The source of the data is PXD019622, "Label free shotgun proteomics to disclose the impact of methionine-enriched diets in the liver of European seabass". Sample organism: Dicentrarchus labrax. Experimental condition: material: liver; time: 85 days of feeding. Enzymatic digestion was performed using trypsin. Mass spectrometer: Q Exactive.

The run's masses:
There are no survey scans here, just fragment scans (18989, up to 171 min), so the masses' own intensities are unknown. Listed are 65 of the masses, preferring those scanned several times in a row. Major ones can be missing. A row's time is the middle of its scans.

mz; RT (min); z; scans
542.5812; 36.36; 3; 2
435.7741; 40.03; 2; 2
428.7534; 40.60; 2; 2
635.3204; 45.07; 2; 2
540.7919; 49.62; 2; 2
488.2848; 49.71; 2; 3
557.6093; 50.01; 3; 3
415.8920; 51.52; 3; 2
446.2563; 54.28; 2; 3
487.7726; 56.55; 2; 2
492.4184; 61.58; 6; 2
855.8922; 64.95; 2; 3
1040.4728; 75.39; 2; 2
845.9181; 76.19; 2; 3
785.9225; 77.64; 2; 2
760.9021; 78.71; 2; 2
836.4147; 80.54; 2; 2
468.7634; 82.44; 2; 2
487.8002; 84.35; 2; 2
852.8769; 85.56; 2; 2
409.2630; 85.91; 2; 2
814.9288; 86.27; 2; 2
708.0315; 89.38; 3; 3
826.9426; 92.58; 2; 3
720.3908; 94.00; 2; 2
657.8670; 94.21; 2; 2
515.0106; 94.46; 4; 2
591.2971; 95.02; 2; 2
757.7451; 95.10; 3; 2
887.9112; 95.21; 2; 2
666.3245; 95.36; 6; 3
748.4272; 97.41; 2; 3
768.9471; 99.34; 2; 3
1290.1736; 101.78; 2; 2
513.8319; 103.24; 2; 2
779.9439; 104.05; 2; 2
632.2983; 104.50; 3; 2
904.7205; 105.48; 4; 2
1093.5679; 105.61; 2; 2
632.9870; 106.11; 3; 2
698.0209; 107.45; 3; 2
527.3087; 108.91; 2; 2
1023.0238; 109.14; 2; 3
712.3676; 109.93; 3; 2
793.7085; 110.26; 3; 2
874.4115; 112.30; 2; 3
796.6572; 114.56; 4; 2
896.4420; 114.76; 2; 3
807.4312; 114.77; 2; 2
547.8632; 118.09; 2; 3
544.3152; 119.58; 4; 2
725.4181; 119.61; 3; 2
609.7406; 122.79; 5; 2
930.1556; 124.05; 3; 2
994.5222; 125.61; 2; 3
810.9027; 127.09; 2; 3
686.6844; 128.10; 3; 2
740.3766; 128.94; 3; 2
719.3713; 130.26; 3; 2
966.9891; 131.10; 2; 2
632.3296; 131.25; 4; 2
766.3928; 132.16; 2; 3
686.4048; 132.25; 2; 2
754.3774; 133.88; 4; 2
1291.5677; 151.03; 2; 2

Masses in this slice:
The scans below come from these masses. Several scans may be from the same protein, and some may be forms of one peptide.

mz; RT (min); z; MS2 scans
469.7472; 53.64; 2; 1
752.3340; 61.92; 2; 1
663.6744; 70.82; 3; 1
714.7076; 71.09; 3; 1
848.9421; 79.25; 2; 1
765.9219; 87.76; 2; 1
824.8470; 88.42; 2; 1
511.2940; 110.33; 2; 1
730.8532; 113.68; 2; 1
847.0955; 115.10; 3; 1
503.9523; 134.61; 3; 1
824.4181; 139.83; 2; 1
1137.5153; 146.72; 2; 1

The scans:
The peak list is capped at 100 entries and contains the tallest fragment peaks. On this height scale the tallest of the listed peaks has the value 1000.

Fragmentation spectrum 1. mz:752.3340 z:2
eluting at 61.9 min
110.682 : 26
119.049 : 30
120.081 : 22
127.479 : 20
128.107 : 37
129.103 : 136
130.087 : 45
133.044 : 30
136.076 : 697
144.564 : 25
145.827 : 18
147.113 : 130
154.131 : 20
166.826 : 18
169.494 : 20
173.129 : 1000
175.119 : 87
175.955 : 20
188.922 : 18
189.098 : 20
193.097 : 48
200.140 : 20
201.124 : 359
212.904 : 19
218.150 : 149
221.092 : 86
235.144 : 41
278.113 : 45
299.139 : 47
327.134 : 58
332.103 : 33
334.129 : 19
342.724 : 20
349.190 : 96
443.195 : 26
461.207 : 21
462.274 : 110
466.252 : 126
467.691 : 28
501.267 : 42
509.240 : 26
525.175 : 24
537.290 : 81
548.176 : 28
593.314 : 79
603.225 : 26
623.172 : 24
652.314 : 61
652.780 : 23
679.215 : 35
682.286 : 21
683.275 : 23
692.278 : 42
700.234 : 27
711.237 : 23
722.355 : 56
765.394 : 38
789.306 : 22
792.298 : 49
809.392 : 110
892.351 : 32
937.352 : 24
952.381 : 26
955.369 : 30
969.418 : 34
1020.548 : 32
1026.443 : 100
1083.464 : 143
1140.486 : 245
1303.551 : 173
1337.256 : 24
Fragment matches: y1 (147.113), y2 (218.150), y3 (349.190), y4 (462.274), y5 (593.314), y6 (722.355), y7 (809.392), y8 (969.418), y9 (1026.443), y10 (1083.464), y11 (1140.486), y12 (1303.551), b2 (201.124), y1-H2O (129.103), y1-NH3 (130.087), y2-H2O (200.140), a2 (173.129), int. YG-CO (193.097), int. YG (221.092), int. YGG (278.113), int. GGGC[Carbamidomethyl] (332.103), int. SEML (461.207), immonium C(cam) (133.044), immonium Y (136.076)
Best match: TVYGGGC[Carbamidomethyl]SEMLMAK 0.99
Source protein: T-complex protein 1 subunit beta (cct2, A0A8C4HNT2)

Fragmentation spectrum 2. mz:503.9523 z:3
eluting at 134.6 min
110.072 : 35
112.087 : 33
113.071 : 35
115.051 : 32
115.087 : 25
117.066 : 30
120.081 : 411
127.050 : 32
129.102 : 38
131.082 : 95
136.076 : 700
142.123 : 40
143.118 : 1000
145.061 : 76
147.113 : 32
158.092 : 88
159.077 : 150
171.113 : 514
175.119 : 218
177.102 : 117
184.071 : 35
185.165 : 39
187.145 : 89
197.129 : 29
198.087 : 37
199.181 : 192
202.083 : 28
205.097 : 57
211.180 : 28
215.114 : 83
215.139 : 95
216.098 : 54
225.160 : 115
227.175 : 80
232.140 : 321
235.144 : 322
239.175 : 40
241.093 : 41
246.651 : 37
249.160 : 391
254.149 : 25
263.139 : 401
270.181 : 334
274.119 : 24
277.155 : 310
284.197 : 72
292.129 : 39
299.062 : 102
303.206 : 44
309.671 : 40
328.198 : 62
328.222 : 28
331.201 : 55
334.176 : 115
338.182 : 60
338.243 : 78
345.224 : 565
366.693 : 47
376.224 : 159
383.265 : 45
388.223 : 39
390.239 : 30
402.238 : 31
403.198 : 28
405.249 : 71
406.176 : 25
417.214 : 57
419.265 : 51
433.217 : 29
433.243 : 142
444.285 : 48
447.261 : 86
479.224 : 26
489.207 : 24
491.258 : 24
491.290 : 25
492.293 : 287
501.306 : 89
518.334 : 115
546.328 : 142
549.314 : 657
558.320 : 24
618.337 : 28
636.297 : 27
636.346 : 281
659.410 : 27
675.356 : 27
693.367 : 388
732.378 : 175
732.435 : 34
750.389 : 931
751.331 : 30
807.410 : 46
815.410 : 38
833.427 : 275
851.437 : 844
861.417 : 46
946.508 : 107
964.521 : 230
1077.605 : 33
Fragment matches: y1 (175.119), y2 (232.140), y3 (345.224), y4 (492.293), y4++ (246.651), y5 (549.314), y6 (636.346), y7 (693.367), y8 (750.389), y9 (851.437), y10 (964.521), y11 (1077.605), b2 (171.113), b3 (270.181), b4 (433.243), b5 (546.328), b6 (659.410), y1-NH3 (158.092), y2-NH3 (215.114), y3-NH3 (328.198), y6-H2O (618.337), y6-H2O++ (309.671), y7-H2O (675.356), y7-H2O++ (338.182), y8-H2O (732.378), y8-H2O++ (366.693), y9-H2O (833.427), y9-H2O++ (417.214), y10-H2O (946.508), a2 (143.118), a4 (405.249), a5 (518.334), int. GG (115.051), int. GS-CO (117.066), int. GS-H2O (127.050), int. TG-CO (131.082), int. GS (145.061), int. TG (159.077), int. GF-CO (177.102), int. GGS-H2O (184.071), int. IT-CO (187.145), int. IT-H2O (197.129), int. TGG-H2O (198.087), int. LI-CO (199.181), int. GGS (202.083), int. GF (205.097), int. IT (215.139), int. TGG (216.098), int. LI (227.175), int. VY-CO (235.144), int. YL-CO (249.160), int. VY (263.139), int. SGF-H2O (274.119), int. YL (277.155), int. SGF (292.129), int. LIT (328.222), int. LVY (376.224), int. YLI (390.239), int. YLIT (491.290), immonium R-NH3 (112.087), immonium F (120.081), immonium Y (136.076)
Best match: GLVYLITGGSGFLGR 0.99
Source protein: Hydroxy-delta-5-steroid dehydrogenase, 3 beta- and steroid delta-isomerase (hsd3b7, A0A8C4ES60)

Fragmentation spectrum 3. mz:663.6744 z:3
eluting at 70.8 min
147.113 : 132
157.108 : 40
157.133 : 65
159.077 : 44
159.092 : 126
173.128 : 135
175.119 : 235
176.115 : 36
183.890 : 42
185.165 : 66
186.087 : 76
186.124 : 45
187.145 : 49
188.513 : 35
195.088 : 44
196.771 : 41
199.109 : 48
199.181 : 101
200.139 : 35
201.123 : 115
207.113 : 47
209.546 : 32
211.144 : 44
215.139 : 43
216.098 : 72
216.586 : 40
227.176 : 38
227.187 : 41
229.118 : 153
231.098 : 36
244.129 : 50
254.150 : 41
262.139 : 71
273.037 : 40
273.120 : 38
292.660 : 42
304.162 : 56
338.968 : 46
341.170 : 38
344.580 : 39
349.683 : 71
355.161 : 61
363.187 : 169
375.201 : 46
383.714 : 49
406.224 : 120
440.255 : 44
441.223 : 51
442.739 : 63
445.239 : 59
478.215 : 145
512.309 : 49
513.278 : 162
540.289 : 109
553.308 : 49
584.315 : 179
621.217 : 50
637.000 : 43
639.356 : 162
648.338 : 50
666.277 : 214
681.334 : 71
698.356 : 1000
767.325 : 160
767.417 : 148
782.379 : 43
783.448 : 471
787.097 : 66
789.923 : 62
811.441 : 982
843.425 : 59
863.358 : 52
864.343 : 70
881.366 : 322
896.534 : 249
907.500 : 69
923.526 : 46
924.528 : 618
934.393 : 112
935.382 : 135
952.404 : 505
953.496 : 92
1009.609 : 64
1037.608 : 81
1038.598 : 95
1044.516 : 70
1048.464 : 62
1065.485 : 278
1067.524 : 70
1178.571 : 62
Fragment matches: y1 (147.113), y2 (262.139), y3 (363.187), y4 (478.215), y6 (666.277), y7 (767.325), y8 (881.366), y9 (952.404), y10 (1065.485), y11 (1178.571), b4 (513.278), b5 (584.315), b5++ (292.660), b6 (698.356), b6++ (349.683), b7 (811.441), b7++ (406.224), b8 (924.528), b9 (1037.608), y2-H2O (244.129), y4-NH3++ (231.098), y8-H2O (863.358), y8-NH3 (864.343), y9-H2O (934.393), y9-NH3 (935.382), y10-NH3 (1048.464), b6-NH3 (681.334), b6-NH3++ (341.170), b8-NH3 (907.500), a7 (783.448), a8 (896.534), a9 (1009.609), int. TG (159.077), int. NA (186.087), int. IL-CO (199.181), int. NT (216.098), int. IL (227.176), int. NTG (273.120)
Best match: RLENANILIANTGMDTDK 0.99
Source protein: T-complex protein 1 subunit beta (cct2, A0A8C4HNT2)

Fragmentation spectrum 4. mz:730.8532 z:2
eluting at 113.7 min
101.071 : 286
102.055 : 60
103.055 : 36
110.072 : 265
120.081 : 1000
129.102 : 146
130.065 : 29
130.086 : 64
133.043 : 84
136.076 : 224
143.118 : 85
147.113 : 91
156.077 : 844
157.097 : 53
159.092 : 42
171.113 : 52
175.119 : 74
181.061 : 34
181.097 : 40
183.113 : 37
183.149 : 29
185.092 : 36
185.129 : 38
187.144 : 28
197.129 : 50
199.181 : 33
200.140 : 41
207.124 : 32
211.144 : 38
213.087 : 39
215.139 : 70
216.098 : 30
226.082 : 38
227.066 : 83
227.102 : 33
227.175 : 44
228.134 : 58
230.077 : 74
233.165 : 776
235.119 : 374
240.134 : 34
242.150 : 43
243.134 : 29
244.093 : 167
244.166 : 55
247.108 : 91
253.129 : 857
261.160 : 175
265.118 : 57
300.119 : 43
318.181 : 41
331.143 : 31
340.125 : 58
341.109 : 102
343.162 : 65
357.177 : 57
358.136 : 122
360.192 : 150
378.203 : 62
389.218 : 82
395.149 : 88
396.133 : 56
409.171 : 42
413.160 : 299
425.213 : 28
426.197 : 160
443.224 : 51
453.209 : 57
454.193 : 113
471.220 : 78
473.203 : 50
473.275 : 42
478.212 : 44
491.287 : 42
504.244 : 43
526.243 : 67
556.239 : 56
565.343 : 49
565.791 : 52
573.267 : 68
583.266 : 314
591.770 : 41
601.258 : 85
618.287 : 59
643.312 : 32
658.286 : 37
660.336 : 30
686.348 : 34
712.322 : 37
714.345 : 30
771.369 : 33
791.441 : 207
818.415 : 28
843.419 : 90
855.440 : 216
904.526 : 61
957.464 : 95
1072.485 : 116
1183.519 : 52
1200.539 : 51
Fragment matches: y1 (156.077), y2 (253.129), y3 (413.160), y4 (526.243), y5 (583.266), y7 (843.419), y8 (957.464), y9 (1072.485), y10 (1200.539), b2 (261.160), b3 (389.218), b4 (504.244), b5 (618.287), y2-H2O (235.119), y3-H2O (395.149), y10-NH3 (1183.519), y10-H2O++ (591.770), b5-NH3 (601.258), b6-NH3 (714.345), a2 (233.165), int. GI-CO (143.118), int. GI (171.113), int. NI-CO (200.140), int. QD-CO (216.098), int. NI (228.134), int. DN (230.077), int. IQ (242.150), int. QD (244.093), int. IFG (318.181), int. GIC[Carbamidomethyl] (331.143), int. DNI (343.162), int. IQD (357.177), int. QDN (358.136), int. IQDN (471.220), int. FGIC[Carbamidomethyl] (478.212), immonium Q (101.071), immonium H (110.072), immonium F (120.081), immonium C(cam) (133.043)
Best match: FIQDNIFGIC[Carbamidomethyl]PH 0.99
Source protein: Protein disulfide-isomerase (pdia3, A0A8C4DMZ4)

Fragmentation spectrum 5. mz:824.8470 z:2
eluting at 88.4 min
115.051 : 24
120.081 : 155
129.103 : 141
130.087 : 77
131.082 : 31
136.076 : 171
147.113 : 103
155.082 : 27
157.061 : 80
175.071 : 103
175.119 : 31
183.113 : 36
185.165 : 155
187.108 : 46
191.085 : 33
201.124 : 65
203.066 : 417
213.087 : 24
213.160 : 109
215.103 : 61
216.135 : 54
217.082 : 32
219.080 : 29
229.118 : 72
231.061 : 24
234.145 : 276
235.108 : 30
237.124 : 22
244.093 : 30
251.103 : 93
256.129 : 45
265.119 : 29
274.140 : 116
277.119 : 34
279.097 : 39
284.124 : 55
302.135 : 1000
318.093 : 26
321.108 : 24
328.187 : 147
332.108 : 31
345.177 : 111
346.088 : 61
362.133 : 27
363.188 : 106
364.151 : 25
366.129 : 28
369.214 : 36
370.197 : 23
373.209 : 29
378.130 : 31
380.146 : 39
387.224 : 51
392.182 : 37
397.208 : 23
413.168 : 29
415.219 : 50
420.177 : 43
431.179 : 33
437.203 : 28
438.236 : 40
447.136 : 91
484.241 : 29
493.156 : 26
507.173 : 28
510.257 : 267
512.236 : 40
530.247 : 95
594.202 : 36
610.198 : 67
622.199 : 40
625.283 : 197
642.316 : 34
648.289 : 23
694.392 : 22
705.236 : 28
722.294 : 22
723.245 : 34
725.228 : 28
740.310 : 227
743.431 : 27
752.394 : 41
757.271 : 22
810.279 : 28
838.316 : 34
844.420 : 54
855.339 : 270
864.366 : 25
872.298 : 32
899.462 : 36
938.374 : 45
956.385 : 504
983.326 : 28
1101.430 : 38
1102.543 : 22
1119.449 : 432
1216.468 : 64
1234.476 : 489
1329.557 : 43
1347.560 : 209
Fragment matches: y1 (147.113), y2 (234.145), y3 (363.188), y4 (510.257), y5 (625.283), y6 (740.310), y7 (855.339), y8 (956.385), y9 (1119.449), y10 (1234.476), y11 (1347.560), b2 (203.066), b3 (302.135), b4 (415.219), b5 (530.247), y1-H2O (129.103), y1-NH3 (130.087), y2-H2O (216.135), y3-H2O (345.177), y6-H2O (722.294), y7-NH3 (838.316), y8-H2O (938.374), y9-H2O (1101.430), y10-H2O (1216.468), y11-H2O (1329.557), b3-H2O (284.124), b4-H2O (397.208), b5-H2O (512.236), a2 (175.071), a3 (274.140), a4 (387.224), int. VL-CO (185.165), int. DV-CO (187.108), int. LD-CO (201.124), int. VL (213.160), int. DV (215.103), int. TD (217.082), int. LD (229.118), int. DD (231.061), int. YT-CO (237.124), int. DY-CO (251.103), int. YT (265.119), int. FE (277.119), int. DY (279.097), int. DVL (328.187), int. TDD (332.108), int. DDD (346.088), int. DYT-H2O (362.133), int. FES (364.151), int. DDF (378.130), int. DYT (380.146), int. LDY (392.182), int. TDDD (447.136), int. DDDF (493.156), int. DDFE (507.173), immonium F (120.081), immonium Y (136.076)
Best match: SDVLDYTDDDFESK 0.99
Source protein: Protein disulfide-isomerase (pdia3, A0A8C4DMZ4)

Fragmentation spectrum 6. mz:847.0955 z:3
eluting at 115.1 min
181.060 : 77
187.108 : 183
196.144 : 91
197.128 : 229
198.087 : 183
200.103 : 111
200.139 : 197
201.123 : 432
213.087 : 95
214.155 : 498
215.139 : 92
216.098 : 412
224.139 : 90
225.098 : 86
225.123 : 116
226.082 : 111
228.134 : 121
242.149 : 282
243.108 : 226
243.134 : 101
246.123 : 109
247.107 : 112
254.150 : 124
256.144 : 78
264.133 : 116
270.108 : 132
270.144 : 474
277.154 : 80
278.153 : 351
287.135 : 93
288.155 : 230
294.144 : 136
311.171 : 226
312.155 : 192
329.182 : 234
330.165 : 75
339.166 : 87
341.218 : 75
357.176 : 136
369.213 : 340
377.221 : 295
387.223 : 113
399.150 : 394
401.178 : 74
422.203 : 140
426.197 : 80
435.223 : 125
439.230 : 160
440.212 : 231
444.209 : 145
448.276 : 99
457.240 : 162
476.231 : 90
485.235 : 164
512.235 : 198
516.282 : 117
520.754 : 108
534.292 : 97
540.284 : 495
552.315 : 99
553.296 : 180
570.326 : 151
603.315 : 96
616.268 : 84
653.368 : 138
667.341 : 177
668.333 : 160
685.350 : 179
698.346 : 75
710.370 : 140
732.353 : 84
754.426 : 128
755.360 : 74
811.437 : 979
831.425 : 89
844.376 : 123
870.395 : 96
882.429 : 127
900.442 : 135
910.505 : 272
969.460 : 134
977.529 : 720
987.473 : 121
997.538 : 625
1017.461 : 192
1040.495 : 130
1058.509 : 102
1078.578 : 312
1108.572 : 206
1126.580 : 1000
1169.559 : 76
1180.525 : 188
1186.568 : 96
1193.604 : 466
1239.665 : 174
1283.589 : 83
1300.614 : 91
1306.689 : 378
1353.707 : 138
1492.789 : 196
Fragment matches: y2 (278.153), y3 (377.221), y4 (540.284), y5 (653.368), y7 (811.437), y8 (910.505), y9 (997.538), y10 (1126.580), y11 (1239.665), y12 (1353.707), b2 (242.149), b3 (329.182), b4 (457.240), b5 (570.326), b6 (685.350), b8 (900.442), b9 (987.473), b10 (1058.509), b11 (1186.568), b12 (1300.614), y10-H2O (1108.572), b2-H2O (224.139), b2-NH3 (225.123), b3-H2O (311.171), b3-NH3 (312.155), b4-H2O (439.230), b4-NH3 (440.212), b5-H2O (552.315), b5-NH3 (553.296), b6-H2O (667.341), b7-NH3 (755.360), b8-H2O (882.429), b9-H2O (969.460), b10-H2O (1040.495), b12-NH3 (1283.589), a2 (214.155), int. SV (187.108), int. TL-H2O (197.128), int. SQ-H2O (198.087), int. AQ (200.103), int. NI-CO (200.139), int. IS (201.123), int. TL (215.139), int. SQ (216.098), int. NI (228.134), int. QN (243.108), int. IE (243.134), int. LY (277.154), int. QSA (287.135), int. IES (330.165), int. QLD (357.176), int. SAQN (401.178), int. GTLY (435.223), int. SQLD (444.209), int. QNIE (485.235)
Best match: QISQLDSQSAQNIESVGTLYVMK 0.99
Source protein: Fibrinogen C-terminal domain-containing protein (fga, A0A8C4DM08)

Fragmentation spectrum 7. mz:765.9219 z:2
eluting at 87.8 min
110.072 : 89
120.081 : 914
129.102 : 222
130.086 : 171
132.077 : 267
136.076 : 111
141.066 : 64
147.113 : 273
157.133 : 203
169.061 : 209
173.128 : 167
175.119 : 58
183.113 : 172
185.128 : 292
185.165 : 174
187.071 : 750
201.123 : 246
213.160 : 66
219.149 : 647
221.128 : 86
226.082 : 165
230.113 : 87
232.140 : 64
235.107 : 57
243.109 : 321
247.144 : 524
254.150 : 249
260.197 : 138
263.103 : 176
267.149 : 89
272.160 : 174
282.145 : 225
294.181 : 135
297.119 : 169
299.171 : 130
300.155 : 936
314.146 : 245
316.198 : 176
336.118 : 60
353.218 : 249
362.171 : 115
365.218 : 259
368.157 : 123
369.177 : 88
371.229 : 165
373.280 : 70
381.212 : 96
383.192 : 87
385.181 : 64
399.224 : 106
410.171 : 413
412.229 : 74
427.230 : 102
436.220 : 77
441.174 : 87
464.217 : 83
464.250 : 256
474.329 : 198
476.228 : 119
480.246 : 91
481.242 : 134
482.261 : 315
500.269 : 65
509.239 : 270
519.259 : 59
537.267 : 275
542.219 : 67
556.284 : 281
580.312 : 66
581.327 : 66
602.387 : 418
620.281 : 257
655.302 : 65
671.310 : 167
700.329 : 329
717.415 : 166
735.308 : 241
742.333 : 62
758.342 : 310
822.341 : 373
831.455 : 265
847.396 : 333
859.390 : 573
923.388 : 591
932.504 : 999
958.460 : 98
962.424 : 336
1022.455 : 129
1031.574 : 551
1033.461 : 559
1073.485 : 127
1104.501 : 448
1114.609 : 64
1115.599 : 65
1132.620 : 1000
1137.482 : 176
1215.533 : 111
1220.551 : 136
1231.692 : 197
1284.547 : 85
Fragment matches: y1 (147.113), y2 (260.197), y3 (373.280), y4 (474.329), y6 (602.387), y7 (717.415), y8 (831.455), y9 (932.504), y10 (1031.574), y11 (1132.620), y12 (1231.692), b2 (187.071), b3 (300.155), b4 (399.224), b5 (500.269), y1-H2O (129.102), y1-NH3 (130.086), y11-H2O (1114.609), y11-NH3 (1115.599), b2-H2O (169.061), b3-H2O (282.145), b4-H2O (381.212), b5-H2O (482.261), b6-H2O (581.327), a3 (272.160), a4 (371.229), int. GAT (230.113)
Best match: EGLVTVTNDGATILK 0.99
Source protein: T-complex protein 1 subunit beta (cct2, A0A8C4HNT2)

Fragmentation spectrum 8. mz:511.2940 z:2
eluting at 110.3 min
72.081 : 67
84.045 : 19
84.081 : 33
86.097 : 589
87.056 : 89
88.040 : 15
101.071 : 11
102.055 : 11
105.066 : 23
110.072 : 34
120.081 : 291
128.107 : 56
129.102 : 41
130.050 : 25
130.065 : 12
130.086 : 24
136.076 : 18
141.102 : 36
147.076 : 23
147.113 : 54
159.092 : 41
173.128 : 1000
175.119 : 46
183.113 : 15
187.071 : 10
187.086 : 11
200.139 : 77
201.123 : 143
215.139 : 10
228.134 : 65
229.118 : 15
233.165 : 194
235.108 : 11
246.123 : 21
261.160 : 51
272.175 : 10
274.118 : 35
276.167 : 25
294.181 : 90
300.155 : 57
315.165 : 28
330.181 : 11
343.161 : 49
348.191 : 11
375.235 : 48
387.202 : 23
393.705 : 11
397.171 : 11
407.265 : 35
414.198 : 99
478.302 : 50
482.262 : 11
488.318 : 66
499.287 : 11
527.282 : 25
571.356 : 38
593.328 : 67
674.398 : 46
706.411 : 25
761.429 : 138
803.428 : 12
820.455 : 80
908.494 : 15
Fragment matches: y1 (175.119), y2 (276.167), y3 (375.235), y4 (488.318), y5 (674.398), y6 (761.429), y7 (908.494), b2 (261.160), b3 (348.191), b3-H2O (330.181), a2 (233.165), int. SWL (387.202), immonium V (72.081), immonium L/I (86.097), immonium F (120.081), immonium W (159.092)
Best match: LFSWLVTR 0.99
Source protein: Unconventional myosin-Ib (myo1b, A0A8C4HEV1)

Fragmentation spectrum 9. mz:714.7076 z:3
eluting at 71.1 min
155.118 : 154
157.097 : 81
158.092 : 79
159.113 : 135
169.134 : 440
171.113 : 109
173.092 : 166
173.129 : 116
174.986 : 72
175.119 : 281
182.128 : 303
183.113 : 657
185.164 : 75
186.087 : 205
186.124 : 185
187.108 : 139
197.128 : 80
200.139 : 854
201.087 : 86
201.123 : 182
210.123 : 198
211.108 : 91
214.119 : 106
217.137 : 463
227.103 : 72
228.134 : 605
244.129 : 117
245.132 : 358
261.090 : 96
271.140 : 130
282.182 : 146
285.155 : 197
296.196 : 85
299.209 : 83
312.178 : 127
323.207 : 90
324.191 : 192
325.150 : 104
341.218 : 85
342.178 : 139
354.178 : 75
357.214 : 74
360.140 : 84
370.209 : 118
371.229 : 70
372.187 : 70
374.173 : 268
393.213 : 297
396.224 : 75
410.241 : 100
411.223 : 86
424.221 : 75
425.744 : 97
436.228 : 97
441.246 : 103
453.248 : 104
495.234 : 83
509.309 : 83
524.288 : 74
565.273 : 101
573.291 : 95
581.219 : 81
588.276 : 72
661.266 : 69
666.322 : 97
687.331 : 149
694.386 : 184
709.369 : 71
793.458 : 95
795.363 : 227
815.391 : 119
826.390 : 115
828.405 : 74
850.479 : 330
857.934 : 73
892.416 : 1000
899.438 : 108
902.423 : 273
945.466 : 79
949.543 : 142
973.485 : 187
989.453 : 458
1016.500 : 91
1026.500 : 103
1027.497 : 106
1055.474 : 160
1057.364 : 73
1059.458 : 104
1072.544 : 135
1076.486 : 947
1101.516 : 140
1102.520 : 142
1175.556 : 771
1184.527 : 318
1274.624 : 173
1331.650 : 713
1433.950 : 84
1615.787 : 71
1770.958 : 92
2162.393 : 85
Fragment matches: y1 (175.119), y2 (312.178), y4 (573.291), y5 (687.331), y6 (815.391), y7 (902.423), y8 (989.453), y8++ (495.234), y9 (1076.486), y10 (1175.556), y10++ (588.276), y11 (1274.624), y12 (1331.650), y12++ (666.322), y15 (1615.787), y16++ (857.934), b2 (228.134), b3 (341.218), y1-NH3 (158.092), y9-NH3 (1059.458), b2-H2O (210.123), b2-NH3 (211.108), b3-H2O (323.207), b3-NH3 (324.191), b4-H2O (410.241), b4-NH3 (411.223), b5-H2O (509.309), b7-H2O (694.386), b8-H2O (793.458), b9-H2O (850.479), b10-H2O (949.543), a2 (200.139), int. VG (157.097), int. SV-CO (159.113), int. VA (171.113), int. LS-CO (173.129), int. LS-H2O (183.113), int. AN (186.087), int. NV-CO (186.124), int. SV (187.108), int. LS (201.123), int. NV (214.119), int. NVG (271.140), int. VAN (285.155), int. ANVG (342.178), int. NVGV (370.209), int. LSVA (371.229), int. SVAN (372.187)
Best match: QVLSVANVGVVSSSQNNFHR 0.99
Source protein: AP-3 complex subunit beta (ap3b1a, A0A8C4IDT9)

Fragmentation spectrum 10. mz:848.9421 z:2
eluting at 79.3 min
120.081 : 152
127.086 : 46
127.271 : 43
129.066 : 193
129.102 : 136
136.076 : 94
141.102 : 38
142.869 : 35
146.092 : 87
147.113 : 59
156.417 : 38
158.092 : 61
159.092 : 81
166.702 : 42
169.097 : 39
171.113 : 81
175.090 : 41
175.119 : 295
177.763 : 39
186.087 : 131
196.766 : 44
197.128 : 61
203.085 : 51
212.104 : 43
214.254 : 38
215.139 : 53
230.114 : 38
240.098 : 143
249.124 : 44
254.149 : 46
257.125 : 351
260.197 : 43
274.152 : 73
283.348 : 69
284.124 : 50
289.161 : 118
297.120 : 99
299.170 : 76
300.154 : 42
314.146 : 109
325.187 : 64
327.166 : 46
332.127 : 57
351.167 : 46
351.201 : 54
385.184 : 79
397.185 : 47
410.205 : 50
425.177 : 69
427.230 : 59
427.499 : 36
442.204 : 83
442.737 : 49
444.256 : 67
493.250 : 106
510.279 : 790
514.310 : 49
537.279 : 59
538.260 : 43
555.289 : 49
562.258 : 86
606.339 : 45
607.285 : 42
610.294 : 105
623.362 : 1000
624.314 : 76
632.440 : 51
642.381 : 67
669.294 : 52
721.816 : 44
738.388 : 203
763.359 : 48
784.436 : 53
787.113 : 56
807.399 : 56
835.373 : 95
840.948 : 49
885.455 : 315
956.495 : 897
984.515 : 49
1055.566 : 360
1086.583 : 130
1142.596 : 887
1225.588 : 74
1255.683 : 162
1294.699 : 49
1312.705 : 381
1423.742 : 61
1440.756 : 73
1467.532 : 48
Fragment matches: y1 (175.119), y4 (510.279), y5 (623.362), y6 (738.388), y7 (885.455), y8 (956.495), y9 (1055.566), y10 (1142.596), y11 (1255.683), y12 (1312.705), y13 (1440.756), b2 (129.066), b3 (257.125), b4 (385.184), b5 (442.204), b6 (555.289), y1-NH3 (158.092), y4-NH3 (493.250), y5-NH3 (606.339), y12-H2O (1294.699), y13-NH3 (1423.742), b3-NH3 (240.098), b5-NH3 (425.177), b6-H2O (537.279), b6-NH3 (538.260), b7-H2O (624.314), int. GL (171.113), int. GQ (186.087), int. QGL (299.170), int. GQQ (314.146), int. QQGL (427.230), immonium F (120.081)
Best match: AGQQGLSVAFDLPTHR 0.99
Source protein: Methylmalonyl-CoA mutase, mitochondrial (mmut, A0A8C4I3N6)

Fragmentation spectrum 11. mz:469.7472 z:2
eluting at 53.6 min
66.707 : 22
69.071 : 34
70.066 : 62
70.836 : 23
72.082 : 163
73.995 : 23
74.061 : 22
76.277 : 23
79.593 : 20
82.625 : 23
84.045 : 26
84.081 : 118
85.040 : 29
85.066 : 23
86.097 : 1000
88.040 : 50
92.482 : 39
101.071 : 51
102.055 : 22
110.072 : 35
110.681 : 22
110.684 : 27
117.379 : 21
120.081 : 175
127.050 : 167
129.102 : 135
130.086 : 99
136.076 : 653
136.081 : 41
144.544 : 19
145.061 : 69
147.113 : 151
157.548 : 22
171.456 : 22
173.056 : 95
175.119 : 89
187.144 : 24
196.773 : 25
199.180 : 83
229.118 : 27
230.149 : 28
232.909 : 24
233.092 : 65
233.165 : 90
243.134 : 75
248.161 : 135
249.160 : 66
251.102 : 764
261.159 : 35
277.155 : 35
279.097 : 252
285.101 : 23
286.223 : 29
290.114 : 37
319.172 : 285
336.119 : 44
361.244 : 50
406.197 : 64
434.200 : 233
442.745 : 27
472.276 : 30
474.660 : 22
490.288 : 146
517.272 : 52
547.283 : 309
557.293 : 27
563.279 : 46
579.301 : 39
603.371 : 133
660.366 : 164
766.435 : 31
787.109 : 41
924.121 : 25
Fragment matches: y1 (147.113), y2 (248.161), y3 (361.244), y4 (490.288), y5 (603.371), y6 (766.435), b2 (173.056), b3 (336.119), y1-H2O (129.102), y1-NH3 (130.086), y2-H2O (230.149), y4-H2O (472.276), a2 (145.061), int. YLE (406.197), immonium T (74.061), immonium E-H2O (84.045), immonium K-NH3 (84.081), immonium L/I (86.097), immonium D (88.040), immonium E (102.055), immonium Y (136.076)
Best match: GDYLEITK 0.99
Source protein: Unconventional myosin-Ib (myo1b, A0A8C4HEV1)

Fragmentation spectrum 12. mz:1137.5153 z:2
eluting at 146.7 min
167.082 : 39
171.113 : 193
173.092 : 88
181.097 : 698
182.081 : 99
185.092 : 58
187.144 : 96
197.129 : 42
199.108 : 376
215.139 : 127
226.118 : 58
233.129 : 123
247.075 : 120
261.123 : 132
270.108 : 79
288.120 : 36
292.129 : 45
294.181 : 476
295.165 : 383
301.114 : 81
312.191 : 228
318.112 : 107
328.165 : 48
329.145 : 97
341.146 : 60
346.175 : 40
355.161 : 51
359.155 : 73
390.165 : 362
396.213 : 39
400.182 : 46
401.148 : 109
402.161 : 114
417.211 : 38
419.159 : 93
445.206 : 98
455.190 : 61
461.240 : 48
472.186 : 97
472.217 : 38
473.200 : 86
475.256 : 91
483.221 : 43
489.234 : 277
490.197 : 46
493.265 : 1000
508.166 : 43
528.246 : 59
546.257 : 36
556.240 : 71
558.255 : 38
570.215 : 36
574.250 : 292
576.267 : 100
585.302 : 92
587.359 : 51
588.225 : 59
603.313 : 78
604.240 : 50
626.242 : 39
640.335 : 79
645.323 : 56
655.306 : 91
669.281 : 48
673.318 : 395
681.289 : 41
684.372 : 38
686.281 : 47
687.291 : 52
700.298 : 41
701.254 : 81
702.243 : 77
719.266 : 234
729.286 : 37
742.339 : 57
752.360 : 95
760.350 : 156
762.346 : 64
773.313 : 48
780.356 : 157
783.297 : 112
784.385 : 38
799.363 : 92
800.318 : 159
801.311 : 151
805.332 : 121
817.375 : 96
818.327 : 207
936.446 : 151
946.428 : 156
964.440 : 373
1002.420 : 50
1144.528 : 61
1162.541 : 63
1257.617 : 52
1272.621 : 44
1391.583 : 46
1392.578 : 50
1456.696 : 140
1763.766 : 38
Fragment matches: y1 (182.081), y2 (295.165), y3 (396.213), y4 (493.265), y5 (640.335), y7 (784.385), y11 (1272.621), y13 (1456.696), b2 (247.075), b3 (318.112), b4 (419.159), b5 (490.197), b6 (604.240), b7 (719.266), b8 (818.327), b10 (1002.420), b13 (1391.583), y4-H2O (475.256), b4-H2O (401.148), b5-H2O (472.186), b7-H2O (701.254), b7-NH3 (702.243), b8-H2O (800.318), b8-NH3 (801.311), b17-H2O (1763.766), int. DAT-H2O (270.108), int. DAT (288.120), int. SGF (292.129), int. PTL-H2O (294.181), int. AND (301.114), int. PTL (312.191), int. FPT-H2O (328.165), int. NDV (329.145), int. FPT (346.175), int. DATA (359.155), int. PYE (390.165), int. ANDV (400.182), int. TAND (402.161), int. PSPY (445.206), int. PYEV (489.234), int. PSPYE (574.250), int. PYEVS (576.267), int. PSPYEV (673.318), b13 isotope (1392.578)
Best match: MDATANDVPSPYEVSGFPTLY 0.99
Source protein: Protein disulfide-isomerase (pdia3, A0A8C4DMZ4)

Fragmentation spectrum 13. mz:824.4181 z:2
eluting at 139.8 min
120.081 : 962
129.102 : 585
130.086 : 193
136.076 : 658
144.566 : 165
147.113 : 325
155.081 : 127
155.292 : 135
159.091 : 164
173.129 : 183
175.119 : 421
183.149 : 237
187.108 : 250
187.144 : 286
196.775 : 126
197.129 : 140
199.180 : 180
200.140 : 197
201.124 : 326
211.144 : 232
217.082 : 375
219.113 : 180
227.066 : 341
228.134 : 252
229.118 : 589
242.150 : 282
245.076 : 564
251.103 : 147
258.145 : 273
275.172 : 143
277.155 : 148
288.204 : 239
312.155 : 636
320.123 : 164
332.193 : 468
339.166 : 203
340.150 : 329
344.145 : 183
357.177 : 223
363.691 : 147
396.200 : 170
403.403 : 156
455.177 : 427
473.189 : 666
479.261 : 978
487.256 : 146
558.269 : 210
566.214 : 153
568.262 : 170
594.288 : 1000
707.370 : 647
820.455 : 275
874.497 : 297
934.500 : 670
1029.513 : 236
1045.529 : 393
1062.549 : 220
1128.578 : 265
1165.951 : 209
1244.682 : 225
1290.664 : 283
Fragment matches: y1 (147.113), y2 (275.172), y3 (332.193), y4 (479.261), y5 (594.288), y6 (707.370), y7 (820.455), y8 (934.500), y9 (1062.549), y11 (1290.664), b2 (245.076), b4 (473.189), y1-H2O (129.102), y1-NH3 (130.086), y2-NH3 (258.145), y9-NH3 (1045.529), b2-H2O (227.066), b3-H2O (340.150), b4-H2O (455.177), b5-H2O (568.262), a2 (217.082), int. NL-CO (200.140), int. DI-CO (201.124), int. NL (228.134), int. DI (229.118), int. LQ (242.150), int. DFG (320.123), int. DID (344.145), int. DLQ (357.177), immonium F (120.081)
Best match: EDIDLQNLIDFGQK 0.99
Source protein: Tetraspanin-33 (A0A8C4HWV3)

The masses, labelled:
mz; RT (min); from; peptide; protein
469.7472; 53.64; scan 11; GDYLEITK; myo1b
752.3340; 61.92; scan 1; TVYGGGC[Carbamidomethyl]SEMLMAK; cct2
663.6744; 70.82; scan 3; RLENANILIANTGMDTDK; cct2
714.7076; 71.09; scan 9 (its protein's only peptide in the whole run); QVLSVANVGVVSSSQNNFHR; ap3b1a (rests on one peptide)
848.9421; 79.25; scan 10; AGQQGLSVAFDLPTHR; mmut
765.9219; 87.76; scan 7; EGLVTVTNDGATILK; cct2
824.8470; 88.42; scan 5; SDVLDYTDDDFESK; pdia3
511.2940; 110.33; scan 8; LFSWLVTR; myo1b
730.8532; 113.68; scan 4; FIQDNIFGIC[Carbamidomethyl]PH; pdia3
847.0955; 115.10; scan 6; QISQLDSQSAQNIESVGTLYVMK; fga
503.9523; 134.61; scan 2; GLVYLITGGSGFLGR; hsd3b7
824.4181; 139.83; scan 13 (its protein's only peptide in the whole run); EDIDLQNLIDFGQK; Tetraspanin-33 (A0A8C4HWV3) (rests on one peptide)
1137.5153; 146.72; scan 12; MDATANDVPSPYEVSGFPTLY; pdia3

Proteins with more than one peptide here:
- Scans 1, 3 and 7: 3 peptides of T-complex protein 1 subunit beta (cct2, A0A8C4HNT2). These scans cover residues 59-73, 232-249 and 407-420 of its 536 residues.
- Scans 4, 5 and 12: 3 peptides of Protein disulfide-isomerase (pdia3, A0A8C4DMZ4). These scans cover residues 25-38, 232-243 and 431-451 of its 508 residues.
- Scans 8 and 11: 2 peptides of Unconventional myosin-Ib (myo1b, A0A8C4HEV1). These scans cover residues 357-364 and 991-998 of its 1166 residues.